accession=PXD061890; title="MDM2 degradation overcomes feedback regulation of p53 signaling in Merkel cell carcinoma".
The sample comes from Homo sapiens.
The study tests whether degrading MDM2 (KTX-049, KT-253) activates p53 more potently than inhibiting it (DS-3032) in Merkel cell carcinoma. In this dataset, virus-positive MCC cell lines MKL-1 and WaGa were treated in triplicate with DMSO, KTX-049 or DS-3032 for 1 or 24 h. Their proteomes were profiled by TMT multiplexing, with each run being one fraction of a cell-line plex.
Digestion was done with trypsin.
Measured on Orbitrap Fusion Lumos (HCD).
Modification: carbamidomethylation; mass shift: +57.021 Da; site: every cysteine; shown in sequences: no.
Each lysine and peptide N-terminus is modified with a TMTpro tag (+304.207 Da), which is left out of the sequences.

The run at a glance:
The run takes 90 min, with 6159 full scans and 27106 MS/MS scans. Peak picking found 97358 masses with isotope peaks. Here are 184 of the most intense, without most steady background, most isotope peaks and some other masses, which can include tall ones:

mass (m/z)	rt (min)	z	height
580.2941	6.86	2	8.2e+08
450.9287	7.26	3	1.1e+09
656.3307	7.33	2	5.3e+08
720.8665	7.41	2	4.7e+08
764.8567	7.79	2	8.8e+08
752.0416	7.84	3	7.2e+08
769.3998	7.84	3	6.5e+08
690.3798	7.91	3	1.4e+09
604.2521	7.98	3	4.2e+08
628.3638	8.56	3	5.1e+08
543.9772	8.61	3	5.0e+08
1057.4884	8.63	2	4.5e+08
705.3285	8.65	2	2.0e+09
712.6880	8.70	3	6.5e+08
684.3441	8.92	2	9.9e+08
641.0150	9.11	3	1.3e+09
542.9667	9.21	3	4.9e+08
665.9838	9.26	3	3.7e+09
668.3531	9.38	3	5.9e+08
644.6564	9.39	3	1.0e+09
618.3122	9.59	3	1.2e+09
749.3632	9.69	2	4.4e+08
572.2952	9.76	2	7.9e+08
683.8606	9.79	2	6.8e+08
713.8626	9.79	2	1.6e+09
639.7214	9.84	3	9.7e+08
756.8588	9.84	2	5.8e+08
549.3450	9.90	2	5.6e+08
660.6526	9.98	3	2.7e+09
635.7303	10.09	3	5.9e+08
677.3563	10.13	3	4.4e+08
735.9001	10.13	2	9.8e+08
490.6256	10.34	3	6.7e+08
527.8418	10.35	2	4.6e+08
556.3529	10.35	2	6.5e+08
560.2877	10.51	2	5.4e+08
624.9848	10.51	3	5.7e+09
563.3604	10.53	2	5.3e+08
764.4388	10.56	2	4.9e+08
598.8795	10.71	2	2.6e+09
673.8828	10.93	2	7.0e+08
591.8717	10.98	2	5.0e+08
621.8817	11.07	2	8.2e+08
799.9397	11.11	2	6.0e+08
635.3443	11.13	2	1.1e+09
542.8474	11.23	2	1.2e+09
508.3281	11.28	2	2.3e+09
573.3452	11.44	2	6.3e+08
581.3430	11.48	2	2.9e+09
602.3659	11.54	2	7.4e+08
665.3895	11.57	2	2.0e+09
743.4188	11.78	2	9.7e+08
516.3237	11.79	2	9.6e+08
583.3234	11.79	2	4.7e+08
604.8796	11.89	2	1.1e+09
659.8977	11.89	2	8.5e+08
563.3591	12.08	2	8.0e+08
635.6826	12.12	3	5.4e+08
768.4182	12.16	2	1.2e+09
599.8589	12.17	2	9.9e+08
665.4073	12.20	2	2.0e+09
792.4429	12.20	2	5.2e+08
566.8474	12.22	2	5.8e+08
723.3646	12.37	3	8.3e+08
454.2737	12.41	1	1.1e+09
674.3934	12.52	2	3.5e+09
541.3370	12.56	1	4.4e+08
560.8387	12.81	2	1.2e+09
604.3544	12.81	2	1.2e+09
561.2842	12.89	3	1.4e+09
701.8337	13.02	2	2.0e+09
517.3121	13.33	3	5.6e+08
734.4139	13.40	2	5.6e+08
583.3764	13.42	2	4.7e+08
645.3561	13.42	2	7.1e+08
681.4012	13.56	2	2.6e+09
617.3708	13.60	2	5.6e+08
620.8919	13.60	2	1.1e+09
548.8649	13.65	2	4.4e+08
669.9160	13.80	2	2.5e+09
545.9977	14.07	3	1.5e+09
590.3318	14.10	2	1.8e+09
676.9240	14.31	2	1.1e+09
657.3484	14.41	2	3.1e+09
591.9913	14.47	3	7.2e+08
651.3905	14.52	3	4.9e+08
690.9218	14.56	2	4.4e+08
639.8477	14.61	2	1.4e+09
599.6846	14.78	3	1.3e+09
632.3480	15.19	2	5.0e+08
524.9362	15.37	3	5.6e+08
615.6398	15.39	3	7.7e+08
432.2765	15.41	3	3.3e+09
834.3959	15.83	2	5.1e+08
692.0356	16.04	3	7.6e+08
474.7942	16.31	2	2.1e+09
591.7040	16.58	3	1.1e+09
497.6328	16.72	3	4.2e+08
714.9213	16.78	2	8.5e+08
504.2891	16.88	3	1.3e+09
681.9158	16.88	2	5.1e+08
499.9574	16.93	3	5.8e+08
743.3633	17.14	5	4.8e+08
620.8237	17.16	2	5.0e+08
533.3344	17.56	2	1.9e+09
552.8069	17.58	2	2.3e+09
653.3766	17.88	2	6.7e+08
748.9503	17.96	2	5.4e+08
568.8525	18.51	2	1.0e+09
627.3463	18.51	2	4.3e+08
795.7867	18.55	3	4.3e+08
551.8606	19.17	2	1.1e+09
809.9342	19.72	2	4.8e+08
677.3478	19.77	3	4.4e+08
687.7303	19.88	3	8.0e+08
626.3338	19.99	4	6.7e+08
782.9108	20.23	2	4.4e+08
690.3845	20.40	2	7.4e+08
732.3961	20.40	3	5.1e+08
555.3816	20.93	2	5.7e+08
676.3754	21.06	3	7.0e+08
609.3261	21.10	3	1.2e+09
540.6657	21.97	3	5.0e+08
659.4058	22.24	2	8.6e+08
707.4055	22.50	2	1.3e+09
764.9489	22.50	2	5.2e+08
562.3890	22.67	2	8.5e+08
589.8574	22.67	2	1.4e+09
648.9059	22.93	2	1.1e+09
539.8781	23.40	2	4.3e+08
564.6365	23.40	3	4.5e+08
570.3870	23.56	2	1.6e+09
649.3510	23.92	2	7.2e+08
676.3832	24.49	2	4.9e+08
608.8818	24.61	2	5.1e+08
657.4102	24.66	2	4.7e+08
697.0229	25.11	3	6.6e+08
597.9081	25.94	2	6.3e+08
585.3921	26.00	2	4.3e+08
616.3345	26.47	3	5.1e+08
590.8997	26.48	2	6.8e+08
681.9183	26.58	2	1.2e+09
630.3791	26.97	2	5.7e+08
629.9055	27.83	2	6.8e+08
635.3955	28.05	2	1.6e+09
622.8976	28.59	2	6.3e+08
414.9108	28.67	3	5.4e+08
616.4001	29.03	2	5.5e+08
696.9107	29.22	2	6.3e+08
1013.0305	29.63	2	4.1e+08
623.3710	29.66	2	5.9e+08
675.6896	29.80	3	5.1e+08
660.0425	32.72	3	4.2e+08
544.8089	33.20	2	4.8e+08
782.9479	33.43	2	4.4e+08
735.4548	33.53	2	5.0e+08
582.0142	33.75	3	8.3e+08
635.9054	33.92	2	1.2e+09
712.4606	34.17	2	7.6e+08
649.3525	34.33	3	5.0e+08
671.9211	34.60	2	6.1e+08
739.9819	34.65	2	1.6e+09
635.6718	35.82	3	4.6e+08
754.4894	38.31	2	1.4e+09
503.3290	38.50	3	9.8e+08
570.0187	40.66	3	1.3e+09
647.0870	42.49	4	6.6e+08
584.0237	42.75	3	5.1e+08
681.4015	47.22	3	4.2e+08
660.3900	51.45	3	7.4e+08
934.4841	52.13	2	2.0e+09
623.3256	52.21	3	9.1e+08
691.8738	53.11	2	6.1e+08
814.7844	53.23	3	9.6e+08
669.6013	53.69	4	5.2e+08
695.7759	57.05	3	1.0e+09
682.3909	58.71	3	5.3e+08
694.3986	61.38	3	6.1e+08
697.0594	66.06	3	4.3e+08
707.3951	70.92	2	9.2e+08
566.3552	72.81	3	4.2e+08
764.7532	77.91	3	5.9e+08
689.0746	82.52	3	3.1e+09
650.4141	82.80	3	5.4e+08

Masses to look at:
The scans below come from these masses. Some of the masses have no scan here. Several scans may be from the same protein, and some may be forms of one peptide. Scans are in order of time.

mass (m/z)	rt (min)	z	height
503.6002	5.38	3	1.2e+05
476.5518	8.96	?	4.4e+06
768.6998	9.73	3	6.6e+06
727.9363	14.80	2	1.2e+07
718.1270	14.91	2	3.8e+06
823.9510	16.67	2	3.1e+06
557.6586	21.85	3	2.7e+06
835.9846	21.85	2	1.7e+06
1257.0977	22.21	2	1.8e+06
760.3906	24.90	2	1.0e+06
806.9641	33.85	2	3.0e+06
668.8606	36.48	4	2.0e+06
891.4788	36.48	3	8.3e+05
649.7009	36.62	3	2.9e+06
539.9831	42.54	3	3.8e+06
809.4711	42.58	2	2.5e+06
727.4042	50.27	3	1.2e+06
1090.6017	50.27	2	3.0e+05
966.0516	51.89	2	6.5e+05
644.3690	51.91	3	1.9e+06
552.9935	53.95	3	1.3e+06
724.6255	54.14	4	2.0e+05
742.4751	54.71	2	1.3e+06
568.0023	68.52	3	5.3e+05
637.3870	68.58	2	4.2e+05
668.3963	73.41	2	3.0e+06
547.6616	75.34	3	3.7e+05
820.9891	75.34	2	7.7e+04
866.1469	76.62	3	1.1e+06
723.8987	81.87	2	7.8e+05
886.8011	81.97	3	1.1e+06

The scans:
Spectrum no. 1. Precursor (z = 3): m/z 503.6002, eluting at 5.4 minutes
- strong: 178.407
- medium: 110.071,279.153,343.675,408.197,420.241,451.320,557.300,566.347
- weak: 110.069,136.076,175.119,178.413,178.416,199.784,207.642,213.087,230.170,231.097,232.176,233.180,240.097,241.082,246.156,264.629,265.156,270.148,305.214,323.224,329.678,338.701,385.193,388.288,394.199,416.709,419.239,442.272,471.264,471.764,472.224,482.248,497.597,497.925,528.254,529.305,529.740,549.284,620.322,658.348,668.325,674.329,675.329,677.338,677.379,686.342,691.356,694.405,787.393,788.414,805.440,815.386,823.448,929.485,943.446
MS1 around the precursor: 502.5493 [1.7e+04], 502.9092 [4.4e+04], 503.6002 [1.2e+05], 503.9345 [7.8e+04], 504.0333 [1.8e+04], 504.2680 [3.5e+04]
Proposed peptide: DHEEQDK
Assignment confidence: firm
Peak labels:
immonium H: 110.07
b2-H2O²⁺: 270.15
b2²⁺: 279.15
intact tag: 305.21
y3-H2O²⁺: 338.70
b3²⁺: 343.68
b4²⁺: 408.20
b1: 420.24
y1: 451.32
b5²⁺: 472.22
prec-H2O³⁺: 497.60
prec-NH3³⁺: 497.93
a2: 529.31
b6²⁺: 529.74
b2: 557.30
y2: 566.35
a3: 658.35
y3-NH3: 677.38
b3: 686.34
y3: 694.41
a4: 787.39
y4-H2O: 805.44
b4: 815.39
y4: 823.45
b5: 943.45

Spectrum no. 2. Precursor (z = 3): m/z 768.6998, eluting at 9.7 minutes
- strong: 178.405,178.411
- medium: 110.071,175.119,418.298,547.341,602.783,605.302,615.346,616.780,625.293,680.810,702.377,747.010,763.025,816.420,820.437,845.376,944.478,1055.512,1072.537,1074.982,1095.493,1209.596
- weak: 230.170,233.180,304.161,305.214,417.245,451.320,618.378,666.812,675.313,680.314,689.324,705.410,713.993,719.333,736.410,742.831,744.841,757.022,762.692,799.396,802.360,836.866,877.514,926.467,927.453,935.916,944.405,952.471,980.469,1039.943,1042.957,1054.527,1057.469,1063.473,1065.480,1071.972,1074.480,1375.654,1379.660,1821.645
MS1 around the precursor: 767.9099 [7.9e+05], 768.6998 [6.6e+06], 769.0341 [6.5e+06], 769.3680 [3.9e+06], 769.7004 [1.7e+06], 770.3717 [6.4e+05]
Proposed peptide: LEASDCDHQQNSPTLER
Assignment confidence: firm
Peak labels:
immonium H: 110.07
y1: 175.12
y2: 304.16
intact tag: 305.21
y3: 417.25
b1: 418.30
b2: 547.34
y10²⁺: 605.30
y5: 615.35
b8²⁺: 616.78
b3: 618.38
b9²⁺: 680.81
y6: 702.38
b4: 705.41
y12²⁺: 742.83
b10²⁺: 744.84
prec-H2O³⁺: 762.69
prec-NH3³⁺: 763.03
y7-NH3: 799.40
y7: 816.42
b5: 820.44
b12-NH3²⁺: 836.87
b12²⁺: 845.38
y8-H2O: 926.47
y8-NH3: 927.45
b14-NH3²⁺: 935.92
y8: 944.48
a6: 952.47
b6: 980.47
y9-H2O: 1054.53
y9-NH3: 1055.51
b16²⁺: 1065.48
y9: 1072.54
b7: 1095.49
y10: 1209.60

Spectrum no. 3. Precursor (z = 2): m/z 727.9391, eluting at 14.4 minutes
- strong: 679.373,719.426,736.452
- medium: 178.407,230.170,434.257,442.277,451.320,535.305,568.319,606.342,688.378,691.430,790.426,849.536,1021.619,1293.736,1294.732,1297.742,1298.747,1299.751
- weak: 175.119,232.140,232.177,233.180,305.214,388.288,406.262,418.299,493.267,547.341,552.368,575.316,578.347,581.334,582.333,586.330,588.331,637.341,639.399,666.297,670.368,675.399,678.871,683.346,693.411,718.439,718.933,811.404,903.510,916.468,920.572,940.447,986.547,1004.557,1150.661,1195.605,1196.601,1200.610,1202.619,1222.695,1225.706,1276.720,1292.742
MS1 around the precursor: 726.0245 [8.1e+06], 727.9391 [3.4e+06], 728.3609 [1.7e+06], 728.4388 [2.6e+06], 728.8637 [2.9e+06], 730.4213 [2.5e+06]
Proposed peptide: ETALPSTK
Assignment confidence: firm
Peak labels:
intact tag: 305.21
a1: 406.26
b1: 434.26
y1: 451.32
b2: 535.31
y2: 552.37
a3: 578.35
b3-H2O: 588.33
b3: 606.34
y3: 639.40
a4: 691.43
y4-H2O: 718.44
prec-H2O²⁺: 718.93
b4: 719.43
y4: 736.45
y5: 849.54
b6: 903.51
y6: 920.57
b7-H2O: 986.55
b7: 1004.56
y7: 1021.62

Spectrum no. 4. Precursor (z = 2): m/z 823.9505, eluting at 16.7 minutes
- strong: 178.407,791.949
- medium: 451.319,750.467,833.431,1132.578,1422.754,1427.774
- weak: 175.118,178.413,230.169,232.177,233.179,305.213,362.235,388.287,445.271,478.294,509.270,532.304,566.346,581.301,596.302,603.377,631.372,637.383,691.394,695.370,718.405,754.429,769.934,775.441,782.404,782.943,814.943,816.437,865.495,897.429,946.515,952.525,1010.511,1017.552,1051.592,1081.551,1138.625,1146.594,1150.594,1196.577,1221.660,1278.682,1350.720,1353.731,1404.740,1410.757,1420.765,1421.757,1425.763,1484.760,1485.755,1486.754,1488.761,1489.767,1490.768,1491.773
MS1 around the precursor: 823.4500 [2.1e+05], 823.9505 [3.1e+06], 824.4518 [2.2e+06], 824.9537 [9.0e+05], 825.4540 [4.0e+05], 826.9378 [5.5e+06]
Proposed peptide: GM(+15.99)SVSDLADK
Assignment confidence: firm
Peak labels:
intact tag: 305.21
b1: 362.24
b2-CH4SO: 445.27
y1: 451.32
b2: 509.27
b3-CH4SO: 532.30
y2: 566.35
b3: 596.30
b4-CH4SO: 631.37
y3: 637.38
b4: 695.37
b5-CH4SO: 718.41
y4: 750.47
b5: 782.40
prec-CH4SO²⁺: 791.95
prec-H2O²⁺: 814.94
b6-CH4SO: 833.43
y5: 865.50
b6: 897.43
b7-CH4SO: 946.52
y6: 952.53
b7: 1010.51
b8-CH4SO: 1017.55
y7: 1051.59
b8: 1081.55
b9-CH4SO: 1132.58
y8: 1138.63
b9: 1196.58
y9-CH4SO: 1221.66

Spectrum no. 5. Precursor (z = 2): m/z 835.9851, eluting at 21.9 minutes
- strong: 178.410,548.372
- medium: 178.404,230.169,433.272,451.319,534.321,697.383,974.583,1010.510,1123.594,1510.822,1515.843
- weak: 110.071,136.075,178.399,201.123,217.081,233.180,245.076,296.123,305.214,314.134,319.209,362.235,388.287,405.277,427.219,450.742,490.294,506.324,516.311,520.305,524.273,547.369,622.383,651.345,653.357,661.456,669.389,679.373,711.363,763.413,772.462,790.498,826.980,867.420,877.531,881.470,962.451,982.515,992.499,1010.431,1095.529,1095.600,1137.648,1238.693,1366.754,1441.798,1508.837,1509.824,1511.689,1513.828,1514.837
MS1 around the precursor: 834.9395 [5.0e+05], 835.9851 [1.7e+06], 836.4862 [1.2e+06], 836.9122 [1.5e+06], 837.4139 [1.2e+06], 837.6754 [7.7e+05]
Proposed peptide: GATYPSEIPK
Assignment confidence: firm
Peak labels:
immonium Y: 136.08
internal-SE: 217.08
internal-PSE-H2O: 296.12
intact tag: 305.21
internal-PSE: 314.13
b1: 362.24
a2: 405.28
internal-PSEI: 427.22
b2: 433.27
y1: 451.32
a3: 506.32
b3-H2O: 516.31
internal-PSEIP: 524.27
b3: 534.32
y2: 548.37
y3: 661.46
a4: 669.39
b4-H2O: 679.37
b4: 697.38
y4: 790.50
prec-H2O²⁺: 826.98
y5: 877.53
b6: 881.47
y6: 974.58
a7: 982.52
b7-H2O: 992.50
b7: 1010.51
a8: 1095.60
b8: 1123.59
y7: 1137.65
y8: 1238.69

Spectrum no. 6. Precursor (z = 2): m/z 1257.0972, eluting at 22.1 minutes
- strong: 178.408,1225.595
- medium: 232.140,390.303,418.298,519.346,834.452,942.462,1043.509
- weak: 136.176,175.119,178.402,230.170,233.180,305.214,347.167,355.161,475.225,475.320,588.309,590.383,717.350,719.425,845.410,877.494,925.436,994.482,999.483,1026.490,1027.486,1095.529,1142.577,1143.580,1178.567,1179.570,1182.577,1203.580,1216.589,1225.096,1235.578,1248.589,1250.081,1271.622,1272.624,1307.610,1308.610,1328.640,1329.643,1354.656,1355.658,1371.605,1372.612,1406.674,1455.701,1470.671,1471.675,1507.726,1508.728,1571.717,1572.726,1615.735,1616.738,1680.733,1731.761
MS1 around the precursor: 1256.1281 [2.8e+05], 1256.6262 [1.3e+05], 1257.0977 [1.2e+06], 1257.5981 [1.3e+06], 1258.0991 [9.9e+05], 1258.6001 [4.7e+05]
Proposed peptide: ITAEDCTM(+15.99)EVTPGAEIQDGR
Assignment confidence: firm
Peak labels:
y1: 175.12
y2: 232.14
intact tag: 305.21
y3: 347.17
internal-PGAE: 355.16
a1: 390.30
b1: 418.30
y4: 475.23
b2: 519.35
y5: 588.31
b3: 590.38
y6: 717.35
b4: 719.43
b5: 834.45
y8: 845.41
y9-NH3: 925.44
y9: 942.46
b6: 994.48
y10-NH3: 1026.49
y10-NH3 isotope: 1027.49
y10: 1043.51
b7: 1095.53
y11: 1142.58
y11 isotope: 1143.58
b8-CH4SO: 1178.57
prec-CH4SO²⁺: 1225.10
prec-NH3²⁺: 1248.59
y12: 1271.62
y12 isotope: 1272.62
b9-CH4SO: 1307.61
b9-CH4SO isotope: 1308.61
y13-CH4SO: 1354.66
b9: 1371.61
b9 isotope: 1372.61
b10-CH4SO: 1406.67
y14-CH4SO: 1455.70
b10: 1470.67
b10 isotope: 1471.68
b11-CH4SO: 1507.73
b11-CH4SO isotope: 1508.73
b11: 1571.72
b11 isotope: 1572.73
y15-CH4SO: 1615.74
y15-CH4SO isotope: 1616.74

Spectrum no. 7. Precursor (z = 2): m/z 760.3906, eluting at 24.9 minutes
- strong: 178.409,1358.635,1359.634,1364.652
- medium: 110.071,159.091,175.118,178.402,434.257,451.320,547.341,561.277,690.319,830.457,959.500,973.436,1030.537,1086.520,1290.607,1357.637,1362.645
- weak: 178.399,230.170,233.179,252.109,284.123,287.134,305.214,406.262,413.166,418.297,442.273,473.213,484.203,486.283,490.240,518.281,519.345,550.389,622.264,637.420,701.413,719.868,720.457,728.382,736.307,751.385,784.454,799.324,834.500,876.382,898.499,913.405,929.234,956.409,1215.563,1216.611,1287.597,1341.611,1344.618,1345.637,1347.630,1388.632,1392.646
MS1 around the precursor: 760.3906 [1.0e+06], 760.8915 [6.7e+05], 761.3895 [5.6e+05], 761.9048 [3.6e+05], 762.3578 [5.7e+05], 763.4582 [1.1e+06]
Proposed peptide: ELPGEEAWER
Assignment confidence: firm
Peak labels:
immonium W: 159.09
y1: 175.12
internal-PGE: 284.12
y2-NH3: 287.13
intact tag: 305.21
a1: 406.26
internal-PGEE: 413.17
b1: 434.26
y3-NH3: 473.21
internal-PGEEA: 484.20
y3: 490.24
a2: 519.35
b2: 547.34
y4: 561.28
y5: 690.32
b4: 701.41
prec-H2O²⁺: 751.39
b5: 830.46
y7: 876.38
y8-NH3: 956.41
b6: 959.50
y8: 973.44
b7: 1030.54
y9: 1086.52
b8: 1216.61

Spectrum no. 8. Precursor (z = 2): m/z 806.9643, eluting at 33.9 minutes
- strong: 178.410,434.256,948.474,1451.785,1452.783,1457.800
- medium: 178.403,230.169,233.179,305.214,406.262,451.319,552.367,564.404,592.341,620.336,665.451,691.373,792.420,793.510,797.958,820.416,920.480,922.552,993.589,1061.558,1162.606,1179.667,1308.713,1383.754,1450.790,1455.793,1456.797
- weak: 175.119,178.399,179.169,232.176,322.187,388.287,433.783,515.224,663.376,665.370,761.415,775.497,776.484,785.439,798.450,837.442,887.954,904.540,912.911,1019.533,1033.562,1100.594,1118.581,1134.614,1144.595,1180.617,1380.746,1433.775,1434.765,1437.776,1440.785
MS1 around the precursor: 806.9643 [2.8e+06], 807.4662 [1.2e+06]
Proposed peptide: EWAEQLTK
Assignment confidence: firm
Peak labels:
intact tag: 305.21
a1: 406.26
b1: 434.26
y1: 451.32
internal-WAEQ: 515.22
y2: 552.37
a2: 592.34
b2: 620.34
a3: 663.38
y3: 665.45
b3: 691.37
y4-H2O: 775.50
y4-NH3: 776.48
a4: 792.42
y4: 793.51
prec-H2O²⁺: 797.96
prec-NH3²⁺: 798.45
b4: 820.42
y5-H2O: 904.54
a5: 920.48
y5: 922.55
b5: 948.47
y6: 993.59
a6: 1033.56
b6: 1061.56
a7: 1134.61
b7-H2O: 1144.60
b7: 1162.61
y7: 1179.67

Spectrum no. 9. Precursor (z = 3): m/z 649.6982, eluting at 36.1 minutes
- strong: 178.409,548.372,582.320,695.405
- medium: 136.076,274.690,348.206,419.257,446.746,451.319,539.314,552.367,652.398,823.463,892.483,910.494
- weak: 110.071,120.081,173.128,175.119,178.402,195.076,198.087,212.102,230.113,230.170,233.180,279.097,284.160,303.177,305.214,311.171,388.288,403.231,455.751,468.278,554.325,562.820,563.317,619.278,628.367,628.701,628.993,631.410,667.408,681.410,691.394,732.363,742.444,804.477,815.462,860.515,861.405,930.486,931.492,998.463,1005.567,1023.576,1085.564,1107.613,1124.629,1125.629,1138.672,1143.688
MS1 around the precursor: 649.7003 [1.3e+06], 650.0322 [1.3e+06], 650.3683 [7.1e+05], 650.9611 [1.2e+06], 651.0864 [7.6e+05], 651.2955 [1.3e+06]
Proposed peptide: NYIQSLTQM(+15.99)PK
Assignment confidence: firm
Peak labels:
immonium Y: 136.08
internal-TQ-H2O: 212.10
internal-TQ: 230.11
y2²⁺: 274.69
intact tag: 305.21
y3²⁺: 348.21
b1: 419.26
y1: 451.32
y2: 548.37
a2: 554.33
y7²⁺: 562.82
y7²⁺ isotope: 563.32
b2: 582.32
prec-CH4SO³⁺: 628.37
prec-CH4SO³⁺ isotope: 628.70
y3-CH4SO: 631.41
a3: 667.41
b3: 695.41
b4: 823.46
y5-CH4SO: 860.52
b5-H2O: 892.48
b5: 910.49
b6-H2O: 1005.57
b6: 1023.58
b7: 1124.63
b7 isotope: 1125.63
Likely co-fragmented peptide: DLSALM(+15.99)HELSNDGAR, charge 3, m/z 650.33; its peaks: y1 175.12, y3 303.18, y6 619.28, b4 691.39, y7 732.36, b5 804.48, y8 861.41, y9 998.46

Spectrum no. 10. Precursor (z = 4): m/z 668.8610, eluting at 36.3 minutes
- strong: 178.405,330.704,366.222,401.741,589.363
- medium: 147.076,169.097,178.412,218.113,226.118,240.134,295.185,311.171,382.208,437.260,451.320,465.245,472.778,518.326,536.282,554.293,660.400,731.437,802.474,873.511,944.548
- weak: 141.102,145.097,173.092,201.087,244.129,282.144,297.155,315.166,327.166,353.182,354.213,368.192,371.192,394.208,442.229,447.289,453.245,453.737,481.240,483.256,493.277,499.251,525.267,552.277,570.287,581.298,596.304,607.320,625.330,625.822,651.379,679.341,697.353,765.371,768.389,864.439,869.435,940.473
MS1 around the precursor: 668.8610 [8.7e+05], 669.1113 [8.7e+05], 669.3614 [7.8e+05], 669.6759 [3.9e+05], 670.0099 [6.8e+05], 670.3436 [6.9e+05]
Proposed peptide: AAAAAAAAAPAAAATAPTTAATTAATAAQ
Assignment confidence: good
Peak labels:
y1: 147.08
y2-NH3: 201.09
y2: 218.11
internal-AAT-H2O: 226.12
internal-AAP: 240.13
internal-AAT: 244.13
internal-AAAP: 311.17
internal-AAAT: 315.17
internal-TAPT: 371.19
internal-PAAAA: 382.21
internal-PTTAA: 442.23
b2: 447.29
internal-PAAAAT: 483.26
b3: 518.33
b4: 589.36
b5: 660.40
b6: 731.44
b7: 802.47
b8: 873.51
b9: 944.55

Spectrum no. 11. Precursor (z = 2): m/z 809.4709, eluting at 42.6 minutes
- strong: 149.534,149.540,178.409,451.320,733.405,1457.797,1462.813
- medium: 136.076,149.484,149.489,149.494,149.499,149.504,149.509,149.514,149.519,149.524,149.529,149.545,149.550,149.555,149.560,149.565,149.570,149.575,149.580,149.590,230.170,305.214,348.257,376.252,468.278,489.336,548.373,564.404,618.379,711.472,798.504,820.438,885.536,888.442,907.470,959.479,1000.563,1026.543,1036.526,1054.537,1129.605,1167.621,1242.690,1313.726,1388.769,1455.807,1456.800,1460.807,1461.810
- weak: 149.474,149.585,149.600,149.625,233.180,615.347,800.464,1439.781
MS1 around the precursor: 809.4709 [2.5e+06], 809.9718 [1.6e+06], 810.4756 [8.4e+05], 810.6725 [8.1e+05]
Proposed peptide: ALEDSSFLK
Assignment confidence: firm
Peak labels:
intact tag: 305.21
a1: 348.26
b1: 376.25
y1: 451.32
b2: 489.34
y2: 564.40
b3: 618.38
y3: 711.47
b4: 733.41
y4: 798.50
prec-H2O²⁺: 800.46
b5: 820.44
y5: 885.54
b6: 907.47
y6: 1000.56
a7: 1026.54
b7-H2O: 1036.53
b7: 1054.54
y7: 1129.61
b8: 1167.62
y8: 1242.69

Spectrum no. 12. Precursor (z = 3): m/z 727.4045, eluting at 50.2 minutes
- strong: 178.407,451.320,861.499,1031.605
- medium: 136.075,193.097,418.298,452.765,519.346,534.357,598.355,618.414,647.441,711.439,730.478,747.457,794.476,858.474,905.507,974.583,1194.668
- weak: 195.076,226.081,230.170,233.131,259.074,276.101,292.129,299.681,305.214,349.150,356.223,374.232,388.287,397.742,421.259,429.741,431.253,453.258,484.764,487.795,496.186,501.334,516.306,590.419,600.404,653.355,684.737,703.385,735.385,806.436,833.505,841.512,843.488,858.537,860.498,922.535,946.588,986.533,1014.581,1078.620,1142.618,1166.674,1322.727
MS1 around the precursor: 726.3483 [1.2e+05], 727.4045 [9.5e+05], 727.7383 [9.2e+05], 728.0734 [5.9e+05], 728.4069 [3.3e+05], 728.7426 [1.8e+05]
Proposed peptide: LTVENIGYQM(+15.99)LM(+15.99)K
Assignment confidence: firm
Peak labels:
immonium Y: 136.08
internal-QM(+15.99): 276.10
internal-YQ: 292.13
y2²⁺: 299.68
intact tag: 305.21
internal-GYQ: 349.15
y3²⁺: 356.22
y4-CH4SO²⁺: 397.74
b1: 418.30
y4²⁺: 429.74
y1: 451.32
internal-GYQM(+15.99): 496.19
b2-H2O: 501.33
b2: 519.35
y2-CH4SO: 534.36
a3: 590.42
y2: 598.36
b3-H2O: 600.40
b3: 618.41
y3-CH4SO: 647.44
y3: 711.44
b4: 747.46
y4-CH4SO: 794.48
a5: 833.51
b5-H2O: 843.49
y4: 858.47
b5: 861.50
y5-CH4SO: 922.54
a6: 946.59
b6: 974.58
y5: 986.53
b7-NH3: 1014.58
b7: 1031.61
y7-CH4SO: 1142.62
a8: 1166.67
b8: 1194.67
b9: 1322.73

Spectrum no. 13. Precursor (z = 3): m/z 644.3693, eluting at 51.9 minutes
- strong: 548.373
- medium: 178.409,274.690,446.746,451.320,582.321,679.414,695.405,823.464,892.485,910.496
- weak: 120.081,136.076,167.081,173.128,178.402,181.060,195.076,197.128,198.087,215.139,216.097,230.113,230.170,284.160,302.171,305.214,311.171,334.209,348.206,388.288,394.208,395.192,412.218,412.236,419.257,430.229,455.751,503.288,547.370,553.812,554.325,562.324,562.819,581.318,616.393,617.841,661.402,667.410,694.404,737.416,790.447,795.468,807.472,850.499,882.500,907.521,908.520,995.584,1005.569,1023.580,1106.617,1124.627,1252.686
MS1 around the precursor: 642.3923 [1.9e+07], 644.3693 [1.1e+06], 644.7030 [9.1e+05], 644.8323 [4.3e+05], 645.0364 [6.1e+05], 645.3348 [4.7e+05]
Relative to scan 9, the neutral mass is about 15.99 Da lighter. The peaks in common include scan 9's b3, b4, b5, b6, b7, y1, y2 and y2²⁺.
Proposed peptide: NYIQSLTQMPK
Assignment confidence: firm
Peak labels:
immonium Y: 136.08
internal-LT-H2O: 197.13
internal-QS-H2O: 198.09
internal-LT: 215.14
internal-QS: 216.10
internal-TQ: 230.11
y2²⁺: 274.69
internal-SLT-H2O: 284.16
internal-SLT: 302.17
intact tag: 305.21
b1: 419.26
internal-QSLT: 430.23
y1: 451.32
y2: 548.37
a2: 554.33
b2: 582.32
y3-H2O: 661.40
a3: 667.41
y3: 679.41
b3: 695.41
y4-NH3: 790.45
a4: 795.47
y4: 807.47
b4: 823.46
a5: 882.50
b5-H2O: 892.49
y5: 908.52
b5: 910.50
a6: 995.58
b6-H2O: 1005.57
b6: 1023.58
b7-H2O: 1106.62
b7: 1124.63
b8: 1252.69

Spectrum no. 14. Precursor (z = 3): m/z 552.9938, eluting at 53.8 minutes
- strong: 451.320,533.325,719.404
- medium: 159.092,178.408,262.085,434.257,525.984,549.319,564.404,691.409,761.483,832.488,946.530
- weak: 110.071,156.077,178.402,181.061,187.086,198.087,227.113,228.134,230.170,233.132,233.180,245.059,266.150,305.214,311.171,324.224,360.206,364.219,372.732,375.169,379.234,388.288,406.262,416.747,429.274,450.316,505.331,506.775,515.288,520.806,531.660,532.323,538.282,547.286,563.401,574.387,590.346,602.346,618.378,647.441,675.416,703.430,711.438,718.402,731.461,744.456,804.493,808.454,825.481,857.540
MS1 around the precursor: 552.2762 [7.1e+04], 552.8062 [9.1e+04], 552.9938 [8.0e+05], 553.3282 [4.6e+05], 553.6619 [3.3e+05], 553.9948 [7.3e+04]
Proposed peptide: EVWLNM(+15.99)LK
Assignment confidence: firm
Peak labels:
immonium W: 159.09
internal-LN: 228.13
internal-NM(+15.99): 262.09
intact tag: 305.21
internal-LNM(+15.99): 375.17
a1: 406.26
b1: 434.26
y1: 451.32
a2: 505.33
prec-CH4SO³⁺: 531.66
b2: 533.33
y2: 564.40
y3-CH4SO: 647.44
a3: 691.41
y3: 711.44
b3: 719.40
y4-CH4SO: 761.48
a4: 804.49
y4-NH3: 808.45
y4: 825.48
b4: 832.49
b5: 946.53

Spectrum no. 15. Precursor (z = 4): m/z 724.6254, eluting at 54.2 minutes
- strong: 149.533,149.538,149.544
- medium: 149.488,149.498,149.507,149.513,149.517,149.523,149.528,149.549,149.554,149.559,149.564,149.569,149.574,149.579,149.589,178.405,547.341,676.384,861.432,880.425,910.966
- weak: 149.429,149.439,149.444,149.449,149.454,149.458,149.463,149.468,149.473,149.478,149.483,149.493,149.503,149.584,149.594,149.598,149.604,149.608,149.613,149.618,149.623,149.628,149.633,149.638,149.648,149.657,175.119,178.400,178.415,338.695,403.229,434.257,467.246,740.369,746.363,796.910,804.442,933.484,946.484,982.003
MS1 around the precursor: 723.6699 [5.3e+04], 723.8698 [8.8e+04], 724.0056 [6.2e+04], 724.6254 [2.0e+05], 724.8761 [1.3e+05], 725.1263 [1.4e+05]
Proposed peptide: EIEQEAAVELSQLRDPQHDLDR
Assignment confidence: good
Peak labels:
y1: 175.12
y3: 403.23
b1: 434.26
b2: 547.34
b3: 676.38
y12²⁺: 740.37
y13²⁺: 796.91
b4: 804.44
y14²⁺: 861.43
y7: 880.43
y15²⁺: 910.97
b5: 933.48
y16²⁺: 946.48
y17²⁺: 982.00

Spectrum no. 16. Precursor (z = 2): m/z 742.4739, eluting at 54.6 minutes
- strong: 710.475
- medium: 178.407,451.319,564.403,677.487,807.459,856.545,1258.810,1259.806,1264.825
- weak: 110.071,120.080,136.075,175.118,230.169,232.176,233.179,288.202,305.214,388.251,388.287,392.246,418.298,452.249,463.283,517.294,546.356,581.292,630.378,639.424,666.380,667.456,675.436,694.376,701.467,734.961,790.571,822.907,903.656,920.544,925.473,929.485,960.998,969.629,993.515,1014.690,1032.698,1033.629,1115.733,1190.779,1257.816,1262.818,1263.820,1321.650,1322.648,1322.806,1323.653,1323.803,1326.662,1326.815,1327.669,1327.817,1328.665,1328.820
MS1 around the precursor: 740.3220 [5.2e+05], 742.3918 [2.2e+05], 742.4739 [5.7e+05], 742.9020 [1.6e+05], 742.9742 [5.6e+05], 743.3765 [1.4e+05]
Proposed peptide: M(+15.99)ELIILK
Assignment confidence: firm
Peak labels:
intact tag: 305.21
y1: 451.32
b1: 452.25
b2-CH4SO: 517.29
y2: 564.40
b2: 581.29
b3-CH4SO: 630.38
a3: 666.38
y3: 677.49
b3: 694.38
prec-CH4SO²⁺: 710.48
y4: 790.57
b4: 807.46
b5-CH4SO: 856.55
y5: 903.66
b5: 920.54
b6-CH4SO: 969.63
y6-H2O: 1014.69
y6: 1032.70
b6: 1033.63

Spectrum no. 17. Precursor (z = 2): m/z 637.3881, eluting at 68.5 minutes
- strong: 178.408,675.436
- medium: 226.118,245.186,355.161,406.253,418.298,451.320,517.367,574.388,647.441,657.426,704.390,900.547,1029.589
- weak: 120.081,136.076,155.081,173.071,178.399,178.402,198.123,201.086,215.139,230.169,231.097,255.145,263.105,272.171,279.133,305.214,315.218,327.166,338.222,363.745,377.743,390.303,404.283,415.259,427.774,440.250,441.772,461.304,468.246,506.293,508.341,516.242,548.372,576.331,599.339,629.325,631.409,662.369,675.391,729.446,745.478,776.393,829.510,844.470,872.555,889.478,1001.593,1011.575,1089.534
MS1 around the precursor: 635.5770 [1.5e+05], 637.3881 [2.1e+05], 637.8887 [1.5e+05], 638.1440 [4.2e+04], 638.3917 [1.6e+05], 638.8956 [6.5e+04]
Proposed peptide: LVGTPGAELL
Assignment confidence: firm
Peak labels:
internal-PGA: 226.12
y2: 245.19
intact tag: 305.21
internal-TPGA: 327.17
internal-PGAE: 355.16
a1: 390.30
b1: 418.30
internal-PGAEL: 468.25
b2: 517.37
b3: 574.39
y6: 599.34
a4: 647.44
b4-H2O: 657.43
b4: 675.44
b6: 829.51
a7: 872.56
b7: 900.55
a8: 1001.59
b8-H2O: 1011.58
b8: 1029.59

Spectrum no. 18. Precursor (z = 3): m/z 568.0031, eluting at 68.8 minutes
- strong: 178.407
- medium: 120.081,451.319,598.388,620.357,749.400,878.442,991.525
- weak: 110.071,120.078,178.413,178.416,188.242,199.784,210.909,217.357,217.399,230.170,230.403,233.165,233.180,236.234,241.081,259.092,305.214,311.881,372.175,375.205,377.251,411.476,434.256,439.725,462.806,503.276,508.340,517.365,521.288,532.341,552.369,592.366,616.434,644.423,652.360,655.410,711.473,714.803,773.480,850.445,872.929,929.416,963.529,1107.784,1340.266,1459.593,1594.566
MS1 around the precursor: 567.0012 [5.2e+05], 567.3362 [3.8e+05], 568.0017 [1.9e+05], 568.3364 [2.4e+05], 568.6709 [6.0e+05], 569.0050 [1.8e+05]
Proposed peptide: ESVEELLFK
Assignment confidence: firm
Peak labels:
immonium F: 120.08
internal-EE-H2O: 241.08
internal-EE: 259.09
intact tag: 305.21
internal-EEL: 372.18
b1: 434.26
y1: 451.32
b2-H2O: 503.28
b2: 521.29
a3: 592.37
y2: 598.39
b3: 620.36
y3: 711.47
b4: 749.40
a5: 850.45
b5: 878.44
a6: 963.53
b6: 991.53

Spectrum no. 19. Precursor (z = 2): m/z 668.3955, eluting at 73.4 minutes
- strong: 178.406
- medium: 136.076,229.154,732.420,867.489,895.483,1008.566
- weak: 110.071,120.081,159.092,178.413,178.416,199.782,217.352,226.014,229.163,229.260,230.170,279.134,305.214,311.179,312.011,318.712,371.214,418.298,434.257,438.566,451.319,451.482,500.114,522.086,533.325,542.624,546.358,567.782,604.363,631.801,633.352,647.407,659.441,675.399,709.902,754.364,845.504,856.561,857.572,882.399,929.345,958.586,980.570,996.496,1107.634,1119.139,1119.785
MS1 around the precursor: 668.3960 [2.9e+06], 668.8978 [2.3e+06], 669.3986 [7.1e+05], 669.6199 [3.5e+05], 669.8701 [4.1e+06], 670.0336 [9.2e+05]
Proposed peptide: EVAAGYLVPL
Assignment confidence: firm
Peak labels:
immonium Y: 136.08
y2: 229.15
intact tag: 305.21
b1: 434.26
b2: 533.33
b3: 604.36
a4: 647.41
b4: 675.40
b5: 732.42
a6: 867.49
b6: 895.48
a7: 980.57
b7: 1008.57
b8: 1107.63

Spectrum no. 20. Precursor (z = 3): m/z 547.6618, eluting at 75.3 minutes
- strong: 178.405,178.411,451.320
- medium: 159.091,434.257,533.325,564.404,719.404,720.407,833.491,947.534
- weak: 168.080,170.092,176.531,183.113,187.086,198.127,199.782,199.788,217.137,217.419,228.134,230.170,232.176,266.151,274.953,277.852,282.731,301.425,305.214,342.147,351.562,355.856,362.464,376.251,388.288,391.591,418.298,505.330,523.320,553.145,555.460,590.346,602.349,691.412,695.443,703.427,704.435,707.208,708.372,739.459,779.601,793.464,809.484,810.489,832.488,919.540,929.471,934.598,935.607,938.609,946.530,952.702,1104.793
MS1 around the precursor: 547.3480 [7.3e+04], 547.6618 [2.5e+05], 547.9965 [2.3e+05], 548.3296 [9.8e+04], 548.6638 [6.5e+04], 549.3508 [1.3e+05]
Against scan 14, the neutral mass is about 16.00 Da lighter. Shared peaks include scan 14's b1, b2, b3, b4, b5, y1 and y2. Shifted by that mass: that scan's y3 to 695.44, y4 to 809.48.
Proposed peptide: EVWLNMLK
Assignment confidence: firm
Peak labels:
immonium W: 159.09
internal-LN: 228.13
intact tag: 305.21
b1: 434.26
y1: 451.32
a2: 505.33
b2: 533.33
y2: 564.40
a3: 691.41
y3: 695.44
b3: 719.40
y4: 809.48
b4: 832.49
b5: 946.53

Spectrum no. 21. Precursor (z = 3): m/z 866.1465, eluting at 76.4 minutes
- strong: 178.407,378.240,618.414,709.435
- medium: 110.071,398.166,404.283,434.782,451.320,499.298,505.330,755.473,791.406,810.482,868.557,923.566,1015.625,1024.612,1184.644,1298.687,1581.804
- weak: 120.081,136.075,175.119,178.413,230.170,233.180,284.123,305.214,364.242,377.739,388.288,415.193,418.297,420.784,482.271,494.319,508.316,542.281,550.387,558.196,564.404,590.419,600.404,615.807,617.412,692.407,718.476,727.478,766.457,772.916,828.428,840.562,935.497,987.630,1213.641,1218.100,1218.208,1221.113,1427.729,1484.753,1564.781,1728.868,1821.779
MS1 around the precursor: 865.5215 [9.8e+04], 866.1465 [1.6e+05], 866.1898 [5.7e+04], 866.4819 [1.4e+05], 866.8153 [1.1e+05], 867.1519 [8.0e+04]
Proposed peptide: VTLHLFPGENCTLTPLPGVAR
Assignment confidence: firm
Peak labels:
immonium H: 110.07
immonium F: 120.08
y1: 175.12
internal-PGE: 284.12
intact tag: 305.21
b4²⁺: 378.24
internal-PGEN: 398.17
b1: 404.28
b5²⁺: 434.78
y5-NH3: 482.27
y5: 499.30
b2: 505.33
b6²⁺: 508.32
internal-PGENC: 558.20
a3: 590.42
b3-H2O: 600.40
b3: 618.41
y7-NH3: 692.41
y7: 709.44
a4: 727.48
b4: 755.47
y15²⁺: 791.41
y8: 810.48
b12-H2O²⁺: 828.43
a5: 840.56
b5: 868.56
y9: 923.57
b14-H2O²⁺: 935.50
a6: 987.63
b6: 1015.63
y10: 1024.61
y11: 1184.64
y12: 1298.69
y13: 1427.73
y14: 1484.75
y15-NH3: 1564.78
y15: 1581.80
y16: 1728.87

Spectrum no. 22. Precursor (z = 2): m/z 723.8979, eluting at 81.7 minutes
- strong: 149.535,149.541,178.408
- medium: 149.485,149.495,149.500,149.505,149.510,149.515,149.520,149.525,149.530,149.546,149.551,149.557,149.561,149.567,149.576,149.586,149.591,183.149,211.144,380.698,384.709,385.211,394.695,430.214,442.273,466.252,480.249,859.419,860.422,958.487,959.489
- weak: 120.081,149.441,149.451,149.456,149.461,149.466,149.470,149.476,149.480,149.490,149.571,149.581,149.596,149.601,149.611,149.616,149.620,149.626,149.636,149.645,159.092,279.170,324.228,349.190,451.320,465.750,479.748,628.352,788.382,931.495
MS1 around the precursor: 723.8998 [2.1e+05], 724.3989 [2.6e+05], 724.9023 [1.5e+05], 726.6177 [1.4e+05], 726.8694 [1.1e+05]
Proposed peptide: HWCAVPILF
Assignment confidence: fair
Peak labels:
immonium F: 120.08
immonium W: 159.09
y2: 279.17
b4²⁺: 430.21
b1: 442.27
b5²⁺: 479.75
b2: 628.35
b3: 788.38
b4: 859.42
b4 isotope: 860.42
b5: 958.49

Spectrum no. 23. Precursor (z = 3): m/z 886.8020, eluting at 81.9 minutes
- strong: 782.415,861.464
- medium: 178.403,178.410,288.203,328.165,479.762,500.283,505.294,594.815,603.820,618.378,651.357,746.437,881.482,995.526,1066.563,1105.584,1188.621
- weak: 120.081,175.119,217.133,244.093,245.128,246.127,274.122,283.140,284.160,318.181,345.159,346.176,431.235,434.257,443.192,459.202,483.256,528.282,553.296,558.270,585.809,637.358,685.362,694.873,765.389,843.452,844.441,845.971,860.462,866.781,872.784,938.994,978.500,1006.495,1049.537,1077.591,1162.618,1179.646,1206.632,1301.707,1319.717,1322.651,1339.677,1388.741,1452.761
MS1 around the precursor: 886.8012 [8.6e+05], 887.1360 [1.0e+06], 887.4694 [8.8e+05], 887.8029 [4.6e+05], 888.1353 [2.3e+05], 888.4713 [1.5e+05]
Proposed peptide: EALQDPFTLCLANVPGQPDLR
Assignment confidence: firm
Peak labels:
immonium F: 120.08
y1: 175.12
internal-PF-CO: 217.13
internal-QD: 244.09
internal-PF: 245.13
internal-LC-CO: 246.13
internal-LC: 274.12
internal-PGQ: 283.14
y2: 288.20
internal-PFT-H2O: 328.17
internal-CLA: 345.16
internal-PFT: 346.18
b1: 434.26
internal-CLAN: 459.20
y4-NH3: 483.26
y4: 500.28
b2: 505.29
b3: 618.38
y6: 685.36
b4: 746.44
y7-NH3: 765.39
y7: 782.42
b5-H2O: 843.45
b5-NH3: 844.44
b5: 861.46
y8: 881.48
y9-NH3: 978.50
y9: 995.53
y10-NH3: 1049.54
y10: 1066.56
a7: 1077.59
b7: 1105.58
y11-NH3: 1162.62
y11: 1179.65
b8-H2O: 1188.62
b8: 1206.63
b9-H2O: 1301.71
b9: 1319.72
y12-NH3: 1322.65
y12: 1339.68
y13: 1452.76

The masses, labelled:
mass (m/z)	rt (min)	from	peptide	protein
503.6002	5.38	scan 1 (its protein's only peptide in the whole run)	DHEEQDK	MED6 (rests on one peptide)
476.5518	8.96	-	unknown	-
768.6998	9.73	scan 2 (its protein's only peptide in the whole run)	LEASDCDHQQNSPTLER	NMNAT1 (rests on one peptide)
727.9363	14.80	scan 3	ETALPSTK	FIP1L1
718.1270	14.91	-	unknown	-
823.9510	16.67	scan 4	GM(+15.99)SVSDLADK	IMMT
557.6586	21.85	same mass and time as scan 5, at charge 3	GATYPSEIPK	LMO7
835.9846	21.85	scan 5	GATYPSEIPK	LMO7
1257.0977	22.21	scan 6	ITAEDCTM(+15.99)EVTPGAEIQDGR	FIP1L1
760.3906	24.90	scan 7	ELPGEEAWER	KHNYN
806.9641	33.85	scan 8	EWAEQLTK	SUGP1
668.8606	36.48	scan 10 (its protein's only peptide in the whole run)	AAAAAAAAAPAAAATAPTTAATTAATAAQ	SRP14 (rests on one peptide)
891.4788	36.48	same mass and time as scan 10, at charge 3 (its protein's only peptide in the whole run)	AAAAAAAAAPAAAATAPTTAATTAATAAQ	SRP14 (rests on one peptide)
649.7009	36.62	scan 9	NYIQSLTQM(+15.99)PK	MAPK14
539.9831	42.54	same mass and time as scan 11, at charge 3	ALEDSSFLK	LMO7
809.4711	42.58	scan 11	ALEDSSFLK	LMO7
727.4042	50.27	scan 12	LTVENIGYQM(+15.99)LM(+15.99)K	SUGP1
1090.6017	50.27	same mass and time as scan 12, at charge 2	LTVENIGYQM(+15.99)LM(+15.99)K	SUGP1
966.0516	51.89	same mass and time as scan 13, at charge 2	NYIQSLTQMPK	MAPK14
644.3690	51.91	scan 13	NYIQSLTQMPK	MAPK14
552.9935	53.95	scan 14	EVWLNM(+15.99)LK	CCNE2
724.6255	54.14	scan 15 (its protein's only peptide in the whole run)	EIEQEAAVELSQLRDPQHDLDR	UQCRFS1 (rests on one peptide)
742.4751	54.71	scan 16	M(+15.99)ELIILK	CCNE2
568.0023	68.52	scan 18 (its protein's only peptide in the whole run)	ESVEELLFK	DYNC2H1 (rests on one peptide)
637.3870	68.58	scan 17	LVGTPGAELL	MAPK14
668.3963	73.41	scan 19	EVAAGYLVPL	TARBP1
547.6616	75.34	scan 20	EVWLNMLK	CCNE2
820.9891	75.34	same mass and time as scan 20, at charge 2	EVWLNMLK	CCNE2
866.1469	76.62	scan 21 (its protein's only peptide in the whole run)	VTLHLFPGENCTLTPLPGVAR	CRAMP1 (rests on one peptide)
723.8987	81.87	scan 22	HWCAVPILF (uncertain)	TARBP1, if the peptide is right
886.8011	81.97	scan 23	EALQDPFTLCLANVPGQPDLR	KHNYN

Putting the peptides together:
- Scans 3 and 6: 2 peptides of Pre-mRNA 3'-end-processing factor FIP1 (FIP1L1, Q6UN15). These scans cover residues 211-230 and 247-254 of its 594 residues.
- Scans 5 and 11: 2 peptides of LIM domain only protein 7 (LMO7, Q8WWI1). These scans cover residues 207-215 and 835-844 of its 1683 residues.
- Scans 7 and 23: 2 peptides of Protein KHNYN (KHNYN, O15037). These scans cover residues 274-283 and 418-438 of its 678 residues.
- Scans 8 and 12: 2 peptides of SURP and G-patch domain-containing protein 1 (SUGP1, Q8IWZ8). These scans cover residues 510-517 and 560-572 of its 645 residues.
- Scans 9, 13 and 17: 2 peptides of Mitogen-activated protein kinase 14 (MAPK14, Q16539). These scans cover residues 238-247 and 257-267 of its 360 residues.
- Scans 14, 16 and 20: 2 peptides of G1/S-specific cyclin-E2 (CCNE2, O96020). These scans cover residues 112-119 and 226-232 of its 404 residues.